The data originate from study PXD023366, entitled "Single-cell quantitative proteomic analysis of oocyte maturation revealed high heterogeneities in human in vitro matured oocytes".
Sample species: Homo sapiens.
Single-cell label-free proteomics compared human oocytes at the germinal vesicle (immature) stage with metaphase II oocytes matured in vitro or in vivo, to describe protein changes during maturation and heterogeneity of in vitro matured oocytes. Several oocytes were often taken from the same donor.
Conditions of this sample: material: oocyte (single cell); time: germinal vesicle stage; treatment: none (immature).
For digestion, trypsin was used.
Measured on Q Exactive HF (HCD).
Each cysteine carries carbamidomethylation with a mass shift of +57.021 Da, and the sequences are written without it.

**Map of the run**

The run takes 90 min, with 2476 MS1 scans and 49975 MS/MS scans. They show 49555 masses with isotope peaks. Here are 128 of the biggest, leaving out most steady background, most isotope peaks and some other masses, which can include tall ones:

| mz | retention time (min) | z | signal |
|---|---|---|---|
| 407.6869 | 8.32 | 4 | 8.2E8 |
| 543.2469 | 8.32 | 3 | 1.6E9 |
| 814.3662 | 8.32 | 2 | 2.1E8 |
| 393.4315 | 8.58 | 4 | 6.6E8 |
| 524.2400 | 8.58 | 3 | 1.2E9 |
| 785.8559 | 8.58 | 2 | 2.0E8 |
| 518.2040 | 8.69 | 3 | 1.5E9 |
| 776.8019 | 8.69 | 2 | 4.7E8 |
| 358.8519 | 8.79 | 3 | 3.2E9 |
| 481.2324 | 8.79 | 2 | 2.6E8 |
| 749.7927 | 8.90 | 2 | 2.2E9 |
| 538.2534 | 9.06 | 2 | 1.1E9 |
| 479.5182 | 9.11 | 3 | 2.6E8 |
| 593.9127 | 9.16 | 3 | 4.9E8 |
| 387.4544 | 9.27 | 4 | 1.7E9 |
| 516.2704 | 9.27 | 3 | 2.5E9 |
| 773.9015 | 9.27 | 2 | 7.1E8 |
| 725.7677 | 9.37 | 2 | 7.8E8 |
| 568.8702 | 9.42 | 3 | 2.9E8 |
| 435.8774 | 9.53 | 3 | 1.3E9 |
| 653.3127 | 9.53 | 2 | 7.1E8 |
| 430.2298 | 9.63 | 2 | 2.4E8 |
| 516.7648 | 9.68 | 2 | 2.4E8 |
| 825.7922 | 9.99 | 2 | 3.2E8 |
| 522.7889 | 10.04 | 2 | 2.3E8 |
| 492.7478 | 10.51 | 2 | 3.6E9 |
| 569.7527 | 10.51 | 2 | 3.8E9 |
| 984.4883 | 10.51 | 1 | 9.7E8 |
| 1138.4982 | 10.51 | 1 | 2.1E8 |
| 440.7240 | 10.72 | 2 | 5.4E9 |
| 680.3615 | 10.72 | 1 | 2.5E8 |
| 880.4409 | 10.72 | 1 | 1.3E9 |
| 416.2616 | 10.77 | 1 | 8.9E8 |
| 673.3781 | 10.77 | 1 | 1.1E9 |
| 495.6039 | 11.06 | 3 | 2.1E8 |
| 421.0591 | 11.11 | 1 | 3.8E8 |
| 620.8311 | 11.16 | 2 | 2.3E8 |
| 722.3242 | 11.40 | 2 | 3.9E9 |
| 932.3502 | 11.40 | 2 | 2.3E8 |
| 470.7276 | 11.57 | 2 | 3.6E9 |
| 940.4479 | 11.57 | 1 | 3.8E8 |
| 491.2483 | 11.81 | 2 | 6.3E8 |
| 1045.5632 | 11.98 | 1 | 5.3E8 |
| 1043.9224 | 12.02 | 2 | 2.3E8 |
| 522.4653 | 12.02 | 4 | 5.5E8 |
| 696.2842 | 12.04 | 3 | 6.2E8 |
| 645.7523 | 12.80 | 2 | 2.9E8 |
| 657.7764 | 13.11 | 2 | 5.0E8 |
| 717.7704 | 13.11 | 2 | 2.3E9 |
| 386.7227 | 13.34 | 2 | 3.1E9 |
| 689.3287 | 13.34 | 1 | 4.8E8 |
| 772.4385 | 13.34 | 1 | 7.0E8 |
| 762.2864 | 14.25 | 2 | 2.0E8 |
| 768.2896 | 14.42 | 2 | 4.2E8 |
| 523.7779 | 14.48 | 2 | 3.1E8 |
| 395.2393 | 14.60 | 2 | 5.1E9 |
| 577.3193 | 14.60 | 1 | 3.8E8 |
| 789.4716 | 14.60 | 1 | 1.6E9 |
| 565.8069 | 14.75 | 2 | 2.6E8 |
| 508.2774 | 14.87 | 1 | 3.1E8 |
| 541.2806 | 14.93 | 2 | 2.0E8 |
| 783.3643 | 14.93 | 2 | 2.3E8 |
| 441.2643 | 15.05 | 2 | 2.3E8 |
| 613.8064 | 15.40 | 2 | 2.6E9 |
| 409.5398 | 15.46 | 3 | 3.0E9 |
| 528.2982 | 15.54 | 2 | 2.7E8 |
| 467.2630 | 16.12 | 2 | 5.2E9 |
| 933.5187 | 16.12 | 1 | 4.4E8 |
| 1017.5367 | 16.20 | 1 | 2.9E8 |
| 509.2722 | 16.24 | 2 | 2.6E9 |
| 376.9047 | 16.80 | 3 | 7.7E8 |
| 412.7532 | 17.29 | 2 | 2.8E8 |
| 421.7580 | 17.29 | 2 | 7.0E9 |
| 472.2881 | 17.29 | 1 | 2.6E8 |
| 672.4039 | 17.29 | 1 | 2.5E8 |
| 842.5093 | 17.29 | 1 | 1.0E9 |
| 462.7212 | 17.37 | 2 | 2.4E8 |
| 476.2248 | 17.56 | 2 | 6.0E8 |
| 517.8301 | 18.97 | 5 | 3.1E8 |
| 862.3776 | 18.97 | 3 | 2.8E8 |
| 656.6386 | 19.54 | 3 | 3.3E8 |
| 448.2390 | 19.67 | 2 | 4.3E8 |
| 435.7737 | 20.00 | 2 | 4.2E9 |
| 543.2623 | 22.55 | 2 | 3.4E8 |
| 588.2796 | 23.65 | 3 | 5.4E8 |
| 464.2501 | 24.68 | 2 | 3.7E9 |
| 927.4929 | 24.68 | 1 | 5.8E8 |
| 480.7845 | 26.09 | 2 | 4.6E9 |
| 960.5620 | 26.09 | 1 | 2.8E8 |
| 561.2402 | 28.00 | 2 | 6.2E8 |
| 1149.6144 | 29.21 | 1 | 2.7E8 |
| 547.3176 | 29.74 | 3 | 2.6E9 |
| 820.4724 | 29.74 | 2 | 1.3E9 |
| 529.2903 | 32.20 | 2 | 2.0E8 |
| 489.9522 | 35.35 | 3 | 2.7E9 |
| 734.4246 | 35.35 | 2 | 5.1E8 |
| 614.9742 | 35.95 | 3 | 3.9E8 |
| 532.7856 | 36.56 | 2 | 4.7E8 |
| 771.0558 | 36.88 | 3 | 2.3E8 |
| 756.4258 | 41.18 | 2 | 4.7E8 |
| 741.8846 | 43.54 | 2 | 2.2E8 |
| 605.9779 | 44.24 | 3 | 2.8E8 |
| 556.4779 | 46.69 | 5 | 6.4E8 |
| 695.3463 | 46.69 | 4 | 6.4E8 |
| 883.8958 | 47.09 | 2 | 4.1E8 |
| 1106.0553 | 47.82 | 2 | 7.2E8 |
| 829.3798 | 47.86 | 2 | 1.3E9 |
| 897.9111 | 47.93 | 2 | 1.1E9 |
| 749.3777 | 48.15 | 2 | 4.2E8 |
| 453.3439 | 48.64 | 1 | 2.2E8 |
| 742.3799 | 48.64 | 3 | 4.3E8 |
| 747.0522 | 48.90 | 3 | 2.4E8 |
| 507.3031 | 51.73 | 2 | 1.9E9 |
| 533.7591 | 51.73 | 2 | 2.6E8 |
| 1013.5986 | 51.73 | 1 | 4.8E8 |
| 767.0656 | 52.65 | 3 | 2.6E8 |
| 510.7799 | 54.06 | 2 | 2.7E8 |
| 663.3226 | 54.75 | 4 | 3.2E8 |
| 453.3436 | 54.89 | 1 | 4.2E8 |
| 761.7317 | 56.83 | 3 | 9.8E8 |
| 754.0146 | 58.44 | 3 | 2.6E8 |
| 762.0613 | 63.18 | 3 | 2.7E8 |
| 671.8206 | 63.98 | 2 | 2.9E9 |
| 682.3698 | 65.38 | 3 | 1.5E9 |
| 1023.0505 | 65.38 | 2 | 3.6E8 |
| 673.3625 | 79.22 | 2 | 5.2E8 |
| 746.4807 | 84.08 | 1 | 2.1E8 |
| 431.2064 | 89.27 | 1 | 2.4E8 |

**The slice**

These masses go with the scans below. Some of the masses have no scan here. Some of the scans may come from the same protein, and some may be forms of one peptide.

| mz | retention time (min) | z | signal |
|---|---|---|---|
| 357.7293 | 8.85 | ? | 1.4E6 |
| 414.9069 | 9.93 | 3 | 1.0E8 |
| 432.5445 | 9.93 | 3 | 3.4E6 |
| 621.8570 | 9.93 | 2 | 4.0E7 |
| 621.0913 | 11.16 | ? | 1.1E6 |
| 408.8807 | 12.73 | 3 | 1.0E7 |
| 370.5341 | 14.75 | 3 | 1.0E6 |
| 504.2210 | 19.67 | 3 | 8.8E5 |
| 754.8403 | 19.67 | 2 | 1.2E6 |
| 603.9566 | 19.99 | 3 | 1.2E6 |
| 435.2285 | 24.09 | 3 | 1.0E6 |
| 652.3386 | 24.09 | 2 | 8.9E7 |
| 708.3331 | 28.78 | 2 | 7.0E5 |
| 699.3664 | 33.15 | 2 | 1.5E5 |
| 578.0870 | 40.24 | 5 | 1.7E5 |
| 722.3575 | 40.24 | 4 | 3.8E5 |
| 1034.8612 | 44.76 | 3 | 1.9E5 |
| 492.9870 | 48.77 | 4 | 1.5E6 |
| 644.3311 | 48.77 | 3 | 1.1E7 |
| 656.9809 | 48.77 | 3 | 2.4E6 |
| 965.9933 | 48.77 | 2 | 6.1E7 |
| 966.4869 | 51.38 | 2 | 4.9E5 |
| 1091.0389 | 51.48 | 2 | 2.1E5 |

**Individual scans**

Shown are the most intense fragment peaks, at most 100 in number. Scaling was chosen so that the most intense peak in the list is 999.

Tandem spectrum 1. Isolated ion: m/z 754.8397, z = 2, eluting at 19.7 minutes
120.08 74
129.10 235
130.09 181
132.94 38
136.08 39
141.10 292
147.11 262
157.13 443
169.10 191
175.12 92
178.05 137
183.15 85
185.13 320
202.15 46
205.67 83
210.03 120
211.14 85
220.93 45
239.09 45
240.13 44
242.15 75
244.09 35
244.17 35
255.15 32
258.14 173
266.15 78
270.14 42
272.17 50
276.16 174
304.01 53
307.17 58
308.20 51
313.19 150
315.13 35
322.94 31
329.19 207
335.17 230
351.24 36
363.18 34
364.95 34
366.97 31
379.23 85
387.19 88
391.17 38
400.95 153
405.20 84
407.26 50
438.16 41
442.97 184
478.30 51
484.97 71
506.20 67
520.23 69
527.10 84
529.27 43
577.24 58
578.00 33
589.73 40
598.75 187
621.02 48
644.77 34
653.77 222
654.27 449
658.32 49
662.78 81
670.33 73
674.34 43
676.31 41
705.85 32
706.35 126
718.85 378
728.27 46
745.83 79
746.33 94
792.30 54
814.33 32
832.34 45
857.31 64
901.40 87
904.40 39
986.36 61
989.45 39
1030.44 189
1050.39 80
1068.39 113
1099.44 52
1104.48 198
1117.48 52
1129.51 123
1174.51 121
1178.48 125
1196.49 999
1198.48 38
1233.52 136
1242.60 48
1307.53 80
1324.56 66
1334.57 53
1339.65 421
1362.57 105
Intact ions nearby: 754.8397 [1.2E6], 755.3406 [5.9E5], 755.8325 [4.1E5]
Peptide matches:
* ALQPLEEGEDEEK with a sodium ion in place of a proton (+21.982 Da); the site is not settled | strong
Peak assignments:
1196.49: y10
654.27: y11-17^2
157.13: a2
185.13: b2
147.11: y1
129.10: y1-18
653.77: y11-18^2
1104.48: b10
598.75: y10^2
130.09: y1-17
276.16: y2
258.14: y2-18
313.19: b3
1233.52: b11
1178.48: y10-18
1362.57: b12
746.33: precursor-17^2
387.19: y3-18
183.15: internal-PL-28
211.14: internal-PL
405.20: y3
662.78: y11^2
1307.53: y11-17
745.83: precursor-18^2
242.15: internal-LQ
520.23: y4
1324.56: y11
857.31: y7
986.36: y8
1334.57: a12
1099.44: y9
989.45: b9

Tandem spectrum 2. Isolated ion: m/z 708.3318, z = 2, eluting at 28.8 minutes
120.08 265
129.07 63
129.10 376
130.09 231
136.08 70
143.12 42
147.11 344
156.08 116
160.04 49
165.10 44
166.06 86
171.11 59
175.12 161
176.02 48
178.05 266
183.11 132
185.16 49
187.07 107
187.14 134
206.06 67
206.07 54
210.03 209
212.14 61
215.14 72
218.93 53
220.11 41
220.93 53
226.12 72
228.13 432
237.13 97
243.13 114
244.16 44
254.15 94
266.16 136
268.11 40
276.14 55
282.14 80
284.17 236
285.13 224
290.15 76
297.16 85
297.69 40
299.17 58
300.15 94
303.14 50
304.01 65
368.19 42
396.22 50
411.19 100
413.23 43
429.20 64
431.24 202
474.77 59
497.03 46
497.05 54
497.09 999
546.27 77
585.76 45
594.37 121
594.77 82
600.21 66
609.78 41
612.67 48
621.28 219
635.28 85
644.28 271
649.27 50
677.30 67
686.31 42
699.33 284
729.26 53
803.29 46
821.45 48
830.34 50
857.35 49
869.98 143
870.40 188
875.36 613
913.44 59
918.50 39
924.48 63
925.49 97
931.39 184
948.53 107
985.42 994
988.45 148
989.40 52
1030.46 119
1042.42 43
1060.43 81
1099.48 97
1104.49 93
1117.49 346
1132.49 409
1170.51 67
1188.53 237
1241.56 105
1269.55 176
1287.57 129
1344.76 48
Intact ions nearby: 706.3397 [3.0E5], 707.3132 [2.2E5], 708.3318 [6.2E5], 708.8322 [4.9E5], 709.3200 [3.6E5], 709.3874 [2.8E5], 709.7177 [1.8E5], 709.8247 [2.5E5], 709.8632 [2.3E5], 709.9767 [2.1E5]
Peptide matches:
* GAVASVTFDDFHK with a sodium ion in place of a proton (+21.982 Da); the site is not settled | strong
Peak assignments:
985.42: b10
228.13: b3
1132.49: b11
129.10: y1-18
1117.49: y9
147.11: y1
699.33: precursor-18^2
120.08: imm. F
1188.53: y10
284.17: y2
130.09: y1-17
431.24: y3
870.40: b9
931.39: y7
1269.55: b12
266.16: y2-18
1030.46: y8
1241.56: a12
1099.48: y9-18
1104.49: a11
635.28: b12^2
594.77: y10^2
546.27: y4
1170.51: y10-18
129.07: b2
299.17: b4
830.34: y6
585.76: y10-18^2
413.23: y3-18
368.19: b5-18

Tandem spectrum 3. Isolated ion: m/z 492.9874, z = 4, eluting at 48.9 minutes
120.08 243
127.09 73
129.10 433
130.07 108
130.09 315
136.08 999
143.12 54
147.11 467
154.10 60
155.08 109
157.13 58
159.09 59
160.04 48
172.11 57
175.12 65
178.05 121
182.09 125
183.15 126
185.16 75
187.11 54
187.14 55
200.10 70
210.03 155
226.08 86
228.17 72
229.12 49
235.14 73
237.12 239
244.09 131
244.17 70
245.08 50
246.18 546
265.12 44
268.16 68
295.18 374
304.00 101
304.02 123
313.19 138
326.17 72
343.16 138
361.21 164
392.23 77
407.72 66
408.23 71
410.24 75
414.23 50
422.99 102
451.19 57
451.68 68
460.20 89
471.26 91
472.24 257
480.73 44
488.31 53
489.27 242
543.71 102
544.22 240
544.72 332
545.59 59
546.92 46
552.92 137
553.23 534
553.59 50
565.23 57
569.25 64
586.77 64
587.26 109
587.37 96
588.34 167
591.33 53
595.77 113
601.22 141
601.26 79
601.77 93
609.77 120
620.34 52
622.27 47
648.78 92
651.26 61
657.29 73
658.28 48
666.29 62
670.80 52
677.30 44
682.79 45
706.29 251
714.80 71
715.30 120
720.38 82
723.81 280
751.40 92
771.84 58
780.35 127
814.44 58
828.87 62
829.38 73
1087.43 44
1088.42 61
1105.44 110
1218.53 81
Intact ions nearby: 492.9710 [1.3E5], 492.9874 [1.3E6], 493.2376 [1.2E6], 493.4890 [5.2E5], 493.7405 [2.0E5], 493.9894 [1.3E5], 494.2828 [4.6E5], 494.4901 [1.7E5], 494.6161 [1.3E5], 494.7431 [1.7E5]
Peptide matches:
* QAIPLDENEGIYVQDVK plus a calcium ion in place of two protons (+37.947 Da), site not determined | strong
Peak assignments:
136.08: imm. Y
246.18: y2
147.11: y1
129.10: y1-18
295.18: b3-18
130.09: y1-17
723.81: y12^2
472.24: y4-17
489.27: y4
588.34: y5
361.21: y3
343.16: internal-VQD
313.19: b3
244.09: internal-EN
780.35: y13^2
182.09: b2-18
715.30: y12-17^2
1105.44: b10
601.77: y10^2
751.40: y6
471.26: y4-18
226.08: internal-EN-18
1218.53: b11
392.23: b4-18
410.24: b4
657.29: y11-18^2
829.38: y14^2 iso1
228.17: y2-18
326.17: internal-PLD
714.80: y12-18^2
200.10: b2
666.29: y11^2
828.87: y14^2
1088.42: b10-17
771.84: y13-17^2
172.11: a2
620.34: b6-18
245.08: internal-DE
229.12: internal-LD
1087.43: b10-18

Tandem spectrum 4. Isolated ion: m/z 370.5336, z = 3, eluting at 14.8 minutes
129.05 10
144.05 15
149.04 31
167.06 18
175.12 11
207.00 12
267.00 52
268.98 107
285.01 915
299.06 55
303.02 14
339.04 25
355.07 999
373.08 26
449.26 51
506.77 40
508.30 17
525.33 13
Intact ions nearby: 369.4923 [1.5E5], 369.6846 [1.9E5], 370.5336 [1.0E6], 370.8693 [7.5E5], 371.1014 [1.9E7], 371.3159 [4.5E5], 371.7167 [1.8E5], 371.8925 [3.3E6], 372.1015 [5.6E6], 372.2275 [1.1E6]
Peptide matches:
* PDGMALPRPR | strong
Peak assignments:
449.26: y8^2
506.77: y9^2
508.30: y4-17
525.33: y4
175.12: y1

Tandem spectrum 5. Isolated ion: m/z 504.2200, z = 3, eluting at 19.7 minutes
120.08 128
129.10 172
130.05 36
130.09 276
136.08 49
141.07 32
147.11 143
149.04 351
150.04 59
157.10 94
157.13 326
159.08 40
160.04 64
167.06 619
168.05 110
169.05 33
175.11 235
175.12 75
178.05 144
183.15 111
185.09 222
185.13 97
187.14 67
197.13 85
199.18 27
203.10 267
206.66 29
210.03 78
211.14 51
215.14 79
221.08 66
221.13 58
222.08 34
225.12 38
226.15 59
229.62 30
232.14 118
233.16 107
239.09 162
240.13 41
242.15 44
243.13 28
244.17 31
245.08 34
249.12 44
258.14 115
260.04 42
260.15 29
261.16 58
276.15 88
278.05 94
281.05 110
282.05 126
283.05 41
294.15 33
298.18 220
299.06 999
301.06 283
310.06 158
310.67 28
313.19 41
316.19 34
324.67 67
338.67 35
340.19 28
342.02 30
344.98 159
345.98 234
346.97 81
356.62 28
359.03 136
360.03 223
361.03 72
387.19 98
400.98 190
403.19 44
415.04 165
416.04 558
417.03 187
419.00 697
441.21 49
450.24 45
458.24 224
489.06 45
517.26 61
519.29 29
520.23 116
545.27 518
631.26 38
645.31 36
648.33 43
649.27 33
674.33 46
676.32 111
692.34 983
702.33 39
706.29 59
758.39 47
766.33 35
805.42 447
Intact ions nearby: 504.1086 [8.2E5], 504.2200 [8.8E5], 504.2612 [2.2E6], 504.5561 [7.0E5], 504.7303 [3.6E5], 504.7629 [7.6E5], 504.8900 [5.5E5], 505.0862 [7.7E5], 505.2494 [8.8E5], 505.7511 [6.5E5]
Peptide matches:
* ALQPLEEGEDEEK plus an aluminium ion in place of three protons (+23.958 Da), site not determined | weak
Peak assignments:
157.13: a2
130.09: y1-17
203.10: y3^2
129.10: y1-18
147.11: y1
520.23: y4
258.14: y2-18
676.32: b6
387.19: y3-18
185.13: b2
276.15: y2
706.29: y6
648.33: a6
313.19: b3
631.26: y5-18
649.27: y5

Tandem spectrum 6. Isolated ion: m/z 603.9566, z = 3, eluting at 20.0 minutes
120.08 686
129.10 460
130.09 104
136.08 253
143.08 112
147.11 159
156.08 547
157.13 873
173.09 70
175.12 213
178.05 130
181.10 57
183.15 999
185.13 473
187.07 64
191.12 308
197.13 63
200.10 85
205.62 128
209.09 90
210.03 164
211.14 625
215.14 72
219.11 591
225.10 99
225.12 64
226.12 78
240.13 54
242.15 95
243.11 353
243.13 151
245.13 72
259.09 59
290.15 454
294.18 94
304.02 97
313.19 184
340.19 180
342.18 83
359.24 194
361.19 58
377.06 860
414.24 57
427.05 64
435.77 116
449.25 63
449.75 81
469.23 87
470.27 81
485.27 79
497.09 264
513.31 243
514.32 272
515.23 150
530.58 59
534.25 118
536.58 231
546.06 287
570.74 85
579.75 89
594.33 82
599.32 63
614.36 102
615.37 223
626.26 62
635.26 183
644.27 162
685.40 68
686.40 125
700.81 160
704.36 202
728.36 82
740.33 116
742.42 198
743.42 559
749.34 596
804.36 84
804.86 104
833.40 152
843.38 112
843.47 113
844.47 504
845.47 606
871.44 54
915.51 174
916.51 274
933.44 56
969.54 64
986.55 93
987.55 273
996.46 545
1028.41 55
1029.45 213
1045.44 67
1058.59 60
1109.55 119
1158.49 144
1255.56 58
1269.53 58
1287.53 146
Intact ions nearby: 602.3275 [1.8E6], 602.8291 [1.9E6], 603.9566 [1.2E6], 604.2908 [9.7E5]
Compared with scan 1, this peptide measures about 301.18 Da heavier. Recurring here: scan 1's b2 and b3. Moved by the same mass, divided by the ion's charge: scan 1's y7 to 1158.49 (y10 here), y8 to 1287.53 (y11 here), y10^2 to 749.34 (y13^2 here).
Peptide matches:
* ALQPLEEGEDEEKVSH | very strong
Peak assignments:
157.13: a2
749.34: y13^2
156.08: y1
185.13: b2
243.11: y2
1029.45: y9
313.19: b3
635.26: y11-18^2
340.19: internal-PLE
644.27: y11^2
700.81: y12^2
515.23: y9^2
1287.53: y11
1158.49: y10
740.33: y13-18^2
843.38: y7
804.86: y14-17^2
225.10: y2-18
579.75: y10^2
469.23: internal-PLEE
570.74: y10-18^2
804.36: y14-18^2
342.18: y3
728.36: y6
470.27: y4
599.32: y5
1269.53: y11-18

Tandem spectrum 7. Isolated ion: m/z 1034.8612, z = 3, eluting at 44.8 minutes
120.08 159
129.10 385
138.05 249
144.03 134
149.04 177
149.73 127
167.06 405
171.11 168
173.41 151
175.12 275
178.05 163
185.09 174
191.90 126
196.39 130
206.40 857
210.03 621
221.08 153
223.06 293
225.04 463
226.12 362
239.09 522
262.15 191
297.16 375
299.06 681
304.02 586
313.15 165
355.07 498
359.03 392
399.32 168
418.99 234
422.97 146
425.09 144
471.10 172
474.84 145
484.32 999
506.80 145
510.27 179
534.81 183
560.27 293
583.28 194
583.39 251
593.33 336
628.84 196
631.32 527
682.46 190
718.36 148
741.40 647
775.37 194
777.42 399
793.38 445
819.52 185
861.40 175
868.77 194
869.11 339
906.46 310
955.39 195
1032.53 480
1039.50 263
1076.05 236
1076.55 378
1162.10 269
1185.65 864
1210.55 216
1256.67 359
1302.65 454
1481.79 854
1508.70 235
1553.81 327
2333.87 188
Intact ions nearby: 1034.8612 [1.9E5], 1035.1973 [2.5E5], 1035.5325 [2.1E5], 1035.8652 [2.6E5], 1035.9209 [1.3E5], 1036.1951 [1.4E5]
Peptide matches:
* VASGPSPGEGISPQSAQAPQAPGDN[Ammonia-loss]HVVPVLR | very weak
Peak assignments:
484.32: y4
1185.65: y11
1481.79: y14
741.40: y14^2
1032.53: y20^2
1302.65: y26^2
1076.55: y21^2 iso1
297.16: b4-18
226.12: internal-APG
1256.67: y12
593.33: y11^2
175.12: y1
1039.50: b12
583.39: y5
1076.05: y21^2
628.84: y12^2
583.28: internal-PQSAQA
682.46: y6
819.52: y7
171.11: b2
313.15: internal-SPQ

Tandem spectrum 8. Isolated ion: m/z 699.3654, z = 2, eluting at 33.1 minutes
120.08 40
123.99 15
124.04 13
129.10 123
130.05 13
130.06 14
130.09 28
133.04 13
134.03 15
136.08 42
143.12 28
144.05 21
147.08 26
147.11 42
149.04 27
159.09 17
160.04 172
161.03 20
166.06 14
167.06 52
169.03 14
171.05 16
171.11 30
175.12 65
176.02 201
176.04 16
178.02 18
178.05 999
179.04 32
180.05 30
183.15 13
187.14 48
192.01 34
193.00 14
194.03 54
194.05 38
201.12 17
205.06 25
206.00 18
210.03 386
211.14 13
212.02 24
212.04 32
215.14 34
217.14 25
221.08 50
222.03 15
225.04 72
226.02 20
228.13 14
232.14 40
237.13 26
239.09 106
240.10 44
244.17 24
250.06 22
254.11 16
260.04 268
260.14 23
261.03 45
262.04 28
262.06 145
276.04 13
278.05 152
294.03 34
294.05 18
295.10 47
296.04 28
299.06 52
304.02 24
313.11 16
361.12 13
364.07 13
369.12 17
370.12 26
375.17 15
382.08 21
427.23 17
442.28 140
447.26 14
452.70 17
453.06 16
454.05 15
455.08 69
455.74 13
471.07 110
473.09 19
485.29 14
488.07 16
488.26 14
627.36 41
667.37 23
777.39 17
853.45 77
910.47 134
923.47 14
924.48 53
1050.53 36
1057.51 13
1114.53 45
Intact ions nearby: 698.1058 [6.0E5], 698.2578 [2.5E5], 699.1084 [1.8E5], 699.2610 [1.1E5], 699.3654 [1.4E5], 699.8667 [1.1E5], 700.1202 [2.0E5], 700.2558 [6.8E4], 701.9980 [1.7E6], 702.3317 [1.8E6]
Peptide matches:
* GLLGM[Oxidation]GPEGQPLGR | strong
Peak assignments:
442.28: y4
910.47: y9
853.45: y8
175.12: y1
1114.53: y11
627.36: y6
232.14: y2
1050.53: y11-64
171.11: b2
143.12: a2
667.37: precursor-64^2
427.23: y8^2
488.26: b5
455.74: y9^2
1057.51: y10

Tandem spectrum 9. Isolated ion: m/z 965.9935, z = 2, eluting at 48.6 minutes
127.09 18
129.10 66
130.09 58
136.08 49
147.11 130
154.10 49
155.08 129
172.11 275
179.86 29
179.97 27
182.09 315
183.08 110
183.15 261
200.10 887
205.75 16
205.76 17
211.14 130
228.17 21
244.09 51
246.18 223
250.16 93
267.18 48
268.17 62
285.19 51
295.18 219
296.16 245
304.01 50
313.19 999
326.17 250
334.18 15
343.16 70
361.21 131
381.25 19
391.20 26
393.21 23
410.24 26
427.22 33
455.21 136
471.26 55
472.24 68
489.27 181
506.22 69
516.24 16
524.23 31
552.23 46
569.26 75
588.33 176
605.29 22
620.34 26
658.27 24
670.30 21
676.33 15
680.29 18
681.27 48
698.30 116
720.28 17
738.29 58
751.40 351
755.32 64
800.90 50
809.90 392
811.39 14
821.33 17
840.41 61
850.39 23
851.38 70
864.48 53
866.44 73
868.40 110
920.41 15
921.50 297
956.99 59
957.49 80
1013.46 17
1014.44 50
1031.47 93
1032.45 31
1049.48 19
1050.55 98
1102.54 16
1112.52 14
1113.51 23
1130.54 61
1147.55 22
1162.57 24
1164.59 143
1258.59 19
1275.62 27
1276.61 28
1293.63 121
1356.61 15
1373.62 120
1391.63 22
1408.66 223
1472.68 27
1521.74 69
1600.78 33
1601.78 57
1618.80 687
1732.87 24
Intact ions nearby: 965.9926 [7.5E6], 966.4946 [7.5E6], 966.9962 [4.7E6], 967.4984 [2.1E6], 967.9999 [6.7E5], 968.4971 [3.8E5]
Compared with scan 3, the neutral mass is about 37.95 Da lighter. The peaks in common include scan 3's b3, b4, y1, y2, y3, y4, y5 and y6. Moved by the same mass, divided by the ion's charge: scan 3's y14^2 to 809.90.
Peptide matches:
* QAIPLDENEGIYVQDVK | very strong
Peak assignments:
313.19: b3
200.10: b2
1618.80: y14
809.90: y14^2
751.40: y6
182.09: b2-18
921.50: y8
172.11: a2
183.15: internal-IP-28
326.17: internal-PLD
296.16: b3-17
1408.66: y12
246.18: y2
295.18: b3-18
489.27: y4
588.33: y5
1164.59: y10
455.21: internal-PLDE
361.21: y3
211.14: internal-IP
147.11: y1
1293.63: y11
698.30: internal-PLDENE
183.08: b2-17
1050.55: y9
957.49: precursor-17^2
569.26: internal-PLDEN
866.44: y15^2
343.16: internal-VQD
1521.74: y13
506.22: internal-YVQD
472.24: y4-17
129.10: y1-18
956.99: precursor-18^2
130.09: y1-17
1601.78: y14-17
471.26: y4-18
864.48: y7
244.09: internal-EN
285.19: a3
800.90: y14-18^2
136.08: imm. Y
1600.78: y14-18
1276.61: y11-17
1275.62: y11-18
410.24: b4
391.20: internal-YVQ
620.34: b6-18
1162.57: b11-18
393.21: b4-17
1147.55: y10-17
1391.63: y12-17
228.17: y2-18
1049.48: b10-18
334.18: internal-GIY

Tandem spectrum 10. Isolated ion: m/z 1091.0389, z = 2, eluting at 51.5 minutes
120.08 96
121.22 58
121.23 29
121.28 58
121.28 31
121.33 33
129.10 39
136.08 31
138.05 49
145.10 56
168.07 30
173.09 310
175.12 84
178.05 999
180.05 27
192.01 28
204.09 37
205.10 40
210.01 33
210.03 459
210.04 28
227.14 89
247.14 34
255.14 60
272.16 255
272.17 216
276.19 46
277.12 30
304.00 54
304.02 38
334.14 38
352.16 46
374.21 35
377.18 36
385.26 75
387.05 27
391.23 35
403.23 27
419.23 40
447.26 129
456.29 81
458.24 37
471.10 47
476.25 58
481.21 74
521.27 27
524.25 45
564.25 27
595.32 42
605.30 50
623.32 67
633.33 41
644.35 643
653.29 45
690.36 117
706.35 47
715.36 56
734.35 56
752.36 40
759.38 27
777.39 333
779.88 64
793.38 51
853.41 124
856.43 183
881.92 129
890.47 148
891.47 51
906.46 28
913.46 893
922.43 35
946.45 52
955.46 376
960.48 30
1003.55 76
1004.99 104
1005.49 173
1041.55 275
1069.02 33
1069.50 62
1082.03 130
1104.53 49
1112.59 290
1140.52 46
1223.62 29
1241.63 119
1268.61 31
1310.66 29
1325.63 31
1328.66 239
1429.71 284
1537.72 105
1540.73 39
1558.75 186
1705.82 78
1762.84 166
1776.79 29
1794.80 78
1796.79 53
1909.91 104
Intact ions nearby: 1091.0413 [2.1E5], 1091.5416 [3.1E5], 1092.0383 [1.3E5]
Peptide matches:
* TAVFGFETSEAKGPDGMALPR | very strong
Peak assignments:
913.46: y9
644.35: y6
955.46: b19^2
173.09: b2
1112.59: y11
1429.71: y14
1041.55: y10
272.16: b3
1328.66: y13
272.17: y2
1558.75: y15
856.43: y8
1005.49: y19^2 iso1
1762.84: y17
1082.03: precursor-18^2
881.92: y17^2
853.41: b8
1241.63: y12
1537.72: b15
1909.91: b19
1004.99: y19^2
120.08: imm. F
175.12: y1
456.29: y4
1705.82: y16
385.26: y3
481.21: internal-FGFE
623.32: b6
779.88: y15^2
255.14: y2-17
476.25: b5
145.10: a2
734.35: b7-18
715.36: y14^2
946.45: b19-18^2
706.35: y14-18^2
1140.52: b11
352.16: internal-FGF
595.32: a6
752.36: b7
419.23: b4
205.10: internal-FG
1540.73: y15-18
334.14: internal-GFE
458.24: b5-18
391.23: a4
922.43: b9-18
247.14: internal-VF
1325.63: b13
1268.61: b12
277.12: internal-FE
1310.66: y13-18
1223.62: y12-18
759.38: y7
521.27: y10^2

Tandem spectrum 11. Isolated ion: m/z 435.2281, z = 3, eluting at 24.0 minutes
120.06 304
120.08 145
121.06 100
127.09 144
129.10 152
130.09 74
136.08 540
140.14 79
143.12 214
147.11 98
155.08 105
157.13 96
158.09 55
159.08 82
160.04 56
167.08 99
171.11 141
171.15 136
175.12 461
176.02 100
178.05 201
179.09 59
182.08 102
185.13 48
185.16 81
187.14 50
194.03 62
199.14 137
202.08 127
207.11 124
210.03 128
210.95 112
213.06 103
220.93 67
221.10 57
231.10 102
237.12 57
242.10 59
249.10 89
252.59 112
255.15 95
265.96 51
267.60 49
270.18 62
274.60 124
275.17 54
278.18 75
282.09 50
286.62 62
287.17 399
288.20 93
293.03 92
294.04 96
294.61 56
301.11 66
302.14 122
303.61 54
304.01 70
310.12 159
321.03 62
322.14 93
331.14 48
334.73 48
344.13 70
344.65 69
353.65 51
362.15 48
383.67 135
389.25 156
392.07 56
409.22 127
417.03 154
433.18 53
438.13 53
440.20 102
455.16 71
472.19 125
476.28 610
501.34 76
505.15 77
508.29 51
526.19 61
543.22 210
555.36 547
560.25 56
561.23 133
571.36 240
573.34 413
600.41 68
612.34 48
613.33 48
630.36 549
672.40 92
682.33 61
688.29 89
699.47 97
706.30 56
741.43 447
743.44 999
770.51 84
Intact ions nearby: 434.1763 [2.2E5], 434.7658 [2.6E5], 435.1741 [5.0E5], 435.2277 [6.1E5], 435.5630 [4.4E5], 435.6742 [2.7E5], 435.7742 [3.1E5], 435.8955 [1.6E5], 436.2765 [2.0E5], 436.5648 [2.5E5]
Peptide matches:
* QMTEAIGPSTIR | very strong
Peak assignments:
743.44: y7
476.28: y4
630.36: y6
175.12: y1
573.34: y5
287.17: y5^2
543.22: b5-18
389.25: y3
561.23: b5
472.19: b4-18
302.14: internal-TEA
288.20: y2
344.13: b3-17
242.10: b2-18
158.09: y1-17
433.18: internal-MTEA
613.33: y6-17
612.34: y6-18
Probably mixed in: VAVVLIQK/2 at m/z 435.29, with y1 147.11, b2 171.11, b3 270.18, y2 275.17, y4 501.34, y5 600.41, y6 699.47, y7 770.51

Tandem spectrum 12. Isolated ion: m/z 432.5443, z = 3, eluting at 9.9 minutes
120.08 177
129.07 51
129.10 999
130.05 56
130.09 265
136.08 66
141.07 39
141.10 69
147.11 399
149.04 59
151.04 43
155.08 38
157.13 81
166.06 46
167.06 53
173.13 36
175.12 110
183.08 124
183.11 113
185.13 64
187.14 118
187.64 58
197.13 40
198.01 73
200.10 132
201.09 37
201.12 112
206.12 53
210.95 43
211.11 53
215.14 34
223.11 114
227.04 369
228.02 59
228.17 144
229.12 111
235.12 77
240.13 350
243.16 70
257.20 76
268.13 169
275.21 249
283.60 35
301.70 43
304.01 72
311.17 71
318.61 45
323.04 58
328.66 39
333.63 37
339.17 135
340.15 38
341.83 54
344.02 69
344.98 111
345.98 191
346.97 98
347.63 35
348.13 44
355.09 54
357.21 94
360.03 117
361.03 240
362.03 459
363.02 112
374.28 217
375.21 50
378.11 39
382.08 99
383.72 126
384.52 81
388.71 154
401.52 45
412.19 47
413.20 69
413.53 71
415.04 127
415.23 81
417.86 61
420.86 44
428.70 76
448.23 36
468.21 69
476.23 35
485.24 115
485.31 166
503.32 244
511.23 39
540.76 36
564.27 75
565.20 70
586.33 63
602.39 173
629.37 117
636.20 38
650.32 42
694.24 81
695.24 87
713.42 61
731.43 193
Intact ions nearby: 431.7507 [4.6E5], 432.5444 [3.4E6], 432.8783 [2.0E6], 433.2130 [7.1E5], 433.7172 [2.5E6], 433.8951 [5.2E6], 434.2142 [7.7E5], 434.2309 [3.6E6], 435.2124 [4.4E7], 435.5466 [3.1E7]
Peptide matches: unknown

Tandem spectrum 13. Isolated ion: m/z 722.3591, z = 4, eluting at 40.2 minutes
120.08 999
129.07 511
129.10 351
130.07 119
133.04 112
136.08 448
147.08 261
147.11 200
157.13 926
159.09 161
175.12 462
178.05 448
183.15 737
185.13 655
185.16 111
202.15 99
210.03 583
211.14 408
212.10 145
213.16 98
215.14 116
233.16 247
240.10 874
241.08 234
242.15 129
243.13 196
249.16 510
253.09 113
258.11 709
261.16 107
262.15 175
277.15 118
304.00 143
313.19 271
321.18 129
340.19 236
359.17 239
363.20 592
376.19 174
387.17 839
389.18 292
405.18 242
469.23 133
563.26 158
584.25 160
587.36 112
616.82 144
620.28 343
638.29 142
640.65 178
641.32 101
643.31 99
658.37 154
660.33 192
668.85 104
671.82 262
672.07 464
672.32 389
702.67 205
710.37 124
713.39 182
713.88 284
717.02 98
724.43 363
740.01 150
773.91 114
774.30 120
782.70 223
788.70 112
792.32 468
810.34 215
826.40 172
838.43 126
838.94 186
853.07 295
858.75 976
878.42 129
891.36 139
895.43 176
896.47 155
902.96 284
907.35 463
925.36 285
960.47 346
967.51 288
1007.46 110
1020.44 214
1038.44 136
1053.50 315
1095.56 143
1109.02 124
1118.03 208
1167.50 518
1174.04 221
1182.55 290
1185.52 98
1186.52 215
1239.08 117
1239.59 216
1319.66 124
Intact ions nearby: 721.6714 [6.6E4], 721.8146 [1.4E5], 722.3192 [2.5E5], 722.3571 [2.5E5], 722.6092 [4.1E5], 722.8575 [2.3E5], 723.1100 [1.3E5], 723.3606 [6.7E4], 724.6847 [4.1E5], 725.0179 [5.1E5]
Relative to scan 6, the neutral mass is about 1076.56 Da heavier. Shared peaks include that scan's b2 and b3. Moved by the same mass, divided by the ion's charge: that scan's y2 to 1319.66 (y11 here), y9^2 to 1053.50 (y18^2 here), y10^2 to 1118.03 (y19^2 here), y11^2 to 1182.55 (y20^2 here), y12^2 to 1239.08 (y21^2 here).
Peptide matches:
* ALQPLEEGEDEEKVSHQAGDHWLIR | very strong
Peak assignments:
858.75: y22^3
157.13: a2
185.13: b2
175.12: y1
724.43: y5
1053.50: y18^2
1182.55: y20^2
967.51: y8
902.96: y15^2
313.19: b3
340.19: internal-PLE
1174.04: y20-17^2
1239.59: y21^2 iso1
1118.03: y19^2
702.67: y18^3
660.33: y11^2
826.40: y21^3
159.09: imm. W
896.47: y7
616.82: y10^2
1095.56: y9
469.23: internal-PLEE
242.15: y5^3
838.43: b8
1319.66: y11
1109.02: y19-18^2
1239.08: y21^2
773.91: y13^2
587.36: y4
788.70: y20^3

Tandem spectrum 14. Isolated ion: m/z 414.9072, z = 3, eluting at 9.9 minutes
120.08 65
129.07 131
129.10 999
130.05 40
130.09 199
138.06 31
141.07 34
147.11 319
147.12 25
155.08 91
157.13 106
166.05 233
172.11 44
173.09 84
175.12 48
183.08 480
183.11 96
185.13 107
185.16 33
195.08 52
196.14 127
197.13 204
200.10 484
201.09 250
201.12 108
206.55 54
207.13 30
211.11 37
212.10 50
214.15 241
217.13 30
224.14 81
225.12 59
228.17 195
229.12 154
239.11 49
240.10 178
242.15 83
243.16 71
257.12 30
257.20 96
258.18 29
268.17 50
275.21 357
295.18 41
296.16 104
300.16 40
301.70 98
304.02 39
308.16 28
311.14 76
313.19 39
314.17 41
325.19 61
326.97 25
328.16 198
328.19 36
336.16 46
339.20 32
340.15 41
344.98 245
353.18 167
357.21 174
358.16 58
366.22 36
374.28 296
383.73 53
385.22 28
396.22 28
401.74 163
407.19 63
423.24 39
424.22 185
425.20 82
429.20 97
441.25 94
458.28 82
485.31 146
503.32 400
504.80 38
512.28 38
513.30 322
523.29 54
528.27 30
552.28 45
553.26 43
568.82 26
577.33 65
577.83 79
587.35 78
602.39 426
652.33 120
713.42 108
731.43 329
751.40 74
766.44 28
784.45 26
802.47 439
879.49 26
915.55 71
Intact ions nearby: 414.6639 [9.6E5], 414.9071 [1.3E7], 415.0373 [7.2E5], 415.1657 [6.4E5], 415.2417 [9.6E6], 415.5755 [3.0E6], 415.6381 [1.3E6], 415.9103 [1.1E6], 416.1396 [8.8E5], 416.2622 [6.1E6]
Peptide matches:
* AQQLAEVEVKK | very strong
Peak assignments:
129.10: y1-18
200.10: b2
183.08: b2-17
802.47: y7
602.39: y5
503.32: y4
275.21: y2
731.43: y6
513.30: y9-18^2
147.11: y1
374.28: y3
201.09: internal-AE
214.15: internal-QL-28
130.09: y1-17
328.16: b3
228.17: internal-VK
424.22: b4-17
357.21: y6-18^2
401.74: y7^2
229.12: internal-EV
485.31: y4-18
201.12: internal-EV-28
713.42: y6-18
185.13: internal-LA
157.13: internal-LA-28
296.16: internal-LAE-18
301.70: y5^2
429.20: internal-AEVE
257.20: y2-18
441.25: b4
173.09: internal-AE-28
242.15: internal-QL
458.28: y8^2
577.83: y10-17^2
311.14: b3-17
243.16: y4-18^2
915.55: y8
577.33: y10-18^2
358.16: internal-EVE
172.11: a2
314.17: internal-LAE
340.15: internal-EVE-18
300.16: internal-AEV
313.19: internal-QLA
423.24: b4-18
512.28: b5
211.11: internal-EV-18
328.19: internal-VEV
366.22: y6^2
257.12: internal-QQ
258.18: y2-17
784.45: y7-18

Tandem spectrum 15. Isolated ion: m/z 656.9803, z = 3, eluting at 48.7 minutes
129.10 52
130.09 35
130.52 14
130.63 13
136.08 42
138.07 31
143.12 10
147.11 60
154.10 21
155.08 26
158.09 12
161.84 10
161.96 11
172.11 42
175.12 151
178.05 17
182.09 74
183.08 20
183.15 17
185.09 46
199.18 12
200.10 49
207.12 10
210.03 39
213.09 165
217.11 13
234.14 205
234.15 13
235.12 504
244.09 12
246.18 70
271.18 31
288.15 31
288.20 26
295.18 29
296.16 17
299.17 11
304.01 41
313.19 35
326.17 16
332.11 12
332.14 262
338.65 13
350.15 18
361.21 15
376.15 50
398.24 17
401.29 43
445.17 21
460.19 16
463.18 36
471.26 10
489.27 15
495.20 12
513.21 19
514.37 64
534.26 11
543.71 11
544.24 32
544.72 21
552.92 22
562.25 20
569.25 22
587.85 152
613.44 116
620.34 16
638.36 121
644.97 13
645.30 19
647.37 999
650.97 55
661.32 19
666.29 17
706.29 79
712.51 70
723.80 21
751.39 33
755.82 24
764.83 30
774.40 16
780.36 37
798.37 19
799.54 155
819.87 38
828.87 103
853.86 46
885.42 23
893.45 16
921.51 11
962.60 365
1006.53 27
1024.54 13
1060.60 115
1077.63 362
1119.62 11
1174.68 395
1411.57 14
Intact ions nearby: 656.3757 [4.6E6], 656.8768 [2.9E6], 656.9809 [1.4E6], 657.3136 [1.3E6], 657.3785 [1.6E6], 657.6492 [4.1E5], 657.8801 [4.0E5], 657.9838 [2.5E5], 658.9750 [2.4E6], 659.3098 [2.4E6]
Same neutral mass as scan 3, in a different charge state and at about the same time. A modification may sit on another residue here, which would move the fragments between the two sites. Recurring here: that scan's y2, y3, y4, y6, y11^2, y12^2, y13^2 and y14^2.
Peptide matches:
* QAIPLDENEGIYVQDVK and a calcium ion in place of two protons (+37.947 Da), position not fixed by the fragments | moderate
Peak assignments:
828.87: y14^2
182.09: b2-18
246.18: y2
147.11: y1
650.97: precursor-18^3
129.10: y1-18
200.10: b2
136.08: imm. Y
172.11: a2
819.87: y14-18^2
780.36: y13^2
313.19: b3
130.09: y1-17
751.39: y6
295.18: b3-18
885.42: y15^2
552.92: y14^3
723.80: y12^2
183.08: b2-17
296.16: b3-17
666.29: y11^2
620.34: b6-18
489.27: y4
361.21: y3
921.51: y8
471.26: y4-18

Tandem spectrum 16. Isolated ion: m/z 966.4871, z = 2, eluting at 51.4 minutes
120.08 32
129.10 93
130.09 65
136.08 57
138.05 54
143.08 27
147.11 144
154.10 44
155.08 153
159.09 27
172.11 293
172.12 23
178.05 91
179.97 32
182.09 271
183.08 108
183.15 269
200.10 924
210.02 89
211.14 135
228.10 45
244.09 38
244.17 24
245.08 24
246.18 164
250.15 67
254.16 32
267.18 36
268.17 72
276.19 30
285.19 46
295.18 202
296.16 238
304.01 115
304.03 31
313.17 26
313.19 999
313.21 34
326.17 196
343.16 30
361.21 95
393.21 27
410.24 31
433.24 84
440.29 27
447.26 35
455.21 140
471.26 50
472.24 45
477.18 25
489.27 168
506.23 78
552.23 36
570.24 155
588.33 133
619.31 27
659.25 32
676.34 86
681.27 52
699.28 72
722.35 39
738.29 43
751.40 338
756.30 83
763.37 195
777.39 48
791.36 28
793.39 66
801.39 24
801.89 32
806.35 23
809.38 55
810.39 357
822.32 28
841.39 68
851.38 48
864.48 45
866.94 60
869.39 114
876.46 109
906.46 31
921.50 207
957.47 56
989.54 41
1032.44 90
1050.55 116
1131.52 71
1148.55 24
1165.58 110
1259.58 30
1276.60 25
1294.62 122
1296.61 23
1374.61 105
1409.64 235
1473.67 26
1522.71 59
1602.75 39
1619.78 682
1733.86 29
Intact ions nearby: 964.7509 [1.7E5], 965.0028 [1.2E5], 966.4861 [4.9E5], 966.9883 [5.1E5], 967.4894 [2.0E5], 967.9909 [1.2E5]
Compared with scan 9, this peptide measures about 0.99 Da heavier. The peaks in common include that scan's y2, y3, y4, y5, y6, y7, y8 and y9. Shifted by that mass: that scan's y10 to 1165.58, y11 to 1294.62, y12 to 1409.64, y13 to 1522.71, y14 to 1619.78.
Peptide matches:
* QAIPLDEN[Deamidated]EGIYVQDVK | very strong
Peak assignments:
313.19: b3
200.10: b2
1619.78: y14
810.39: y14^2
751.40: y6
172.11: a2
182.09: b2-18
183.15: internal-IP-28
296.16: b3-17
1409.64: y12
921.50: y8
295.18: b3-18
326.17: internal-PLD
489.27: y4
246.18: y2
570.24: internal-PLDEN[Deamidated]
147.11: y1
455.21: internal-PLDE
211.14: internal-IP
588.33: y5
1294.62: y11
1050.55: y9
1165.58: y10
183.08: b2-17
361.21: y3
129.10: y1-18
506.23: internal-YVQD
699.28: internal-PLDEN[Deamidated]E
130.09: y1-17
866.94: y15^2
1522.71: y13
136.08: imm. Y
957.47: precursor-18^2
471.26: y4-18
285.19: a3
472.24: y4-17
864.48: y7
1602.75: y14-17
244.09: internal-QD
801.89: y14-17^2
410.24: b4
343.16: internal-VQD
393.21: b4-17
1276.60: y11-18
1148.55: y10-17
801.39: y14-18^2
245.08: internal-DE

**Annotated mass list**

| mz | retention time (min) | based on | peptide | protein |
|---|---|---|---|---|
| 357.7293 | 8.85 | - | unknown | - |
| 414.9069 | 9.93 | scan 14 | AQQLAEVEVKK | MVP |
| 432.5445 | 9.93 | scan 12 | unknown | - |
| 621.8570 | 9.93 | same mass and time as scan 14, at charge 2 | AQQLAEVEVKK | MVP |
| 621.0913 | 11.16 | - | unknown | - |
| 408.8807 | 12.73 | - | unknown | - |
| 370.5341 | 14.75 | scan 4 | PDGMALPRPR | MVP |
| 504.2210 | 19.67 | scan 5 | ALQPLEEGEDEEK with an aluminium ion in place of three protons (+23.958 Da) (unlocalised) (only a guess) | MVP, if the peptide is right |
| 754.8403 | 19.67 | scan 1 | ALQPLEEGEDEEK with a sodium ion in place of a proton (+21.982 Da) (unlocalised) | MVP |
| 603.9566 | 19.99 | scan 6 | ALQPLEEGEDEEKVSH | MVP |
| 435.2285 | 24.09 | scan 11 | QMTEAIGPSTIR | MVP |
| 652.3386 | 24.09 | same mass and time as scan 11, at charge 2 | QMTEAIGPSTIR | MVP |
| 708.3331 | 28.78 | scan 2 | GAVASVTFDDFHK and a sodium ion in place of a proton (+21.982 Da), position not fixed by the fragments | MVP |
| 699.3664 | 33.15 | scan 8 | GLLGM[Oxidation]GPEGQPLGR | MVP |
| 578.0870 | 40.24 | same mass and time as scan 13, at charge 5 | ALQPLEEGEDEEKVSHQAGDHWLIR | MVP |
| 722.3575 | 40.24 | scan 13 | ALQPLEEGEDEEKVSHQAGDHWLIR | MVP |
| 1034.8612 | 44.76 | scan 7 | VASGPSPGEGISPQSAQAPQAPGDN[Ammonia-loss]HVVPVLR (only a guess) | MVP, if the peptide is right |
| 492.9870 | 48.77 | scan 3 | QAIPLDENEGIYVQDVK + a calcium ion in place of two protons (+37.947 Da) (site open) | MVP |
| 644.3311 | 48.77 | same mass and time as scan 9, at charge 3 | QAIPLDENEGIYVQDVK | MVP |
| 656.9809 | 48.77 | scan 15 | QAIPLDENEGIYVQDVK plus a calcium ion in place of two protons (+37.947 Da), site not determined (uncertain) | MVP, if the peptide is right |
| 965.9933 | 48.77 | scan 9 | QAIPLDENEGIYVQDVK | MVP |
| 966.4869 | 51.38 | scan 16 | QAIPLDEN[Deamidated]EGIYVQDVK | MVP |
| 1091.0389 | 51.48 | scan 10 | TAVFGFETSEAKGPDGMALPR | MVP |

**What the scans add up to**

- Scans 1, 2, 3, 4, 6, 8, 9, 10, 11, 13, 14 and 16: 10 peptides of Major vault protein (MVP, Q14764). These scans cover residues 336-360, 378-394, 581-593, 601-623, 784-794, 797-808 and 847-860 of its 893 residues. Scans 5, 7 and 15 may belong here too.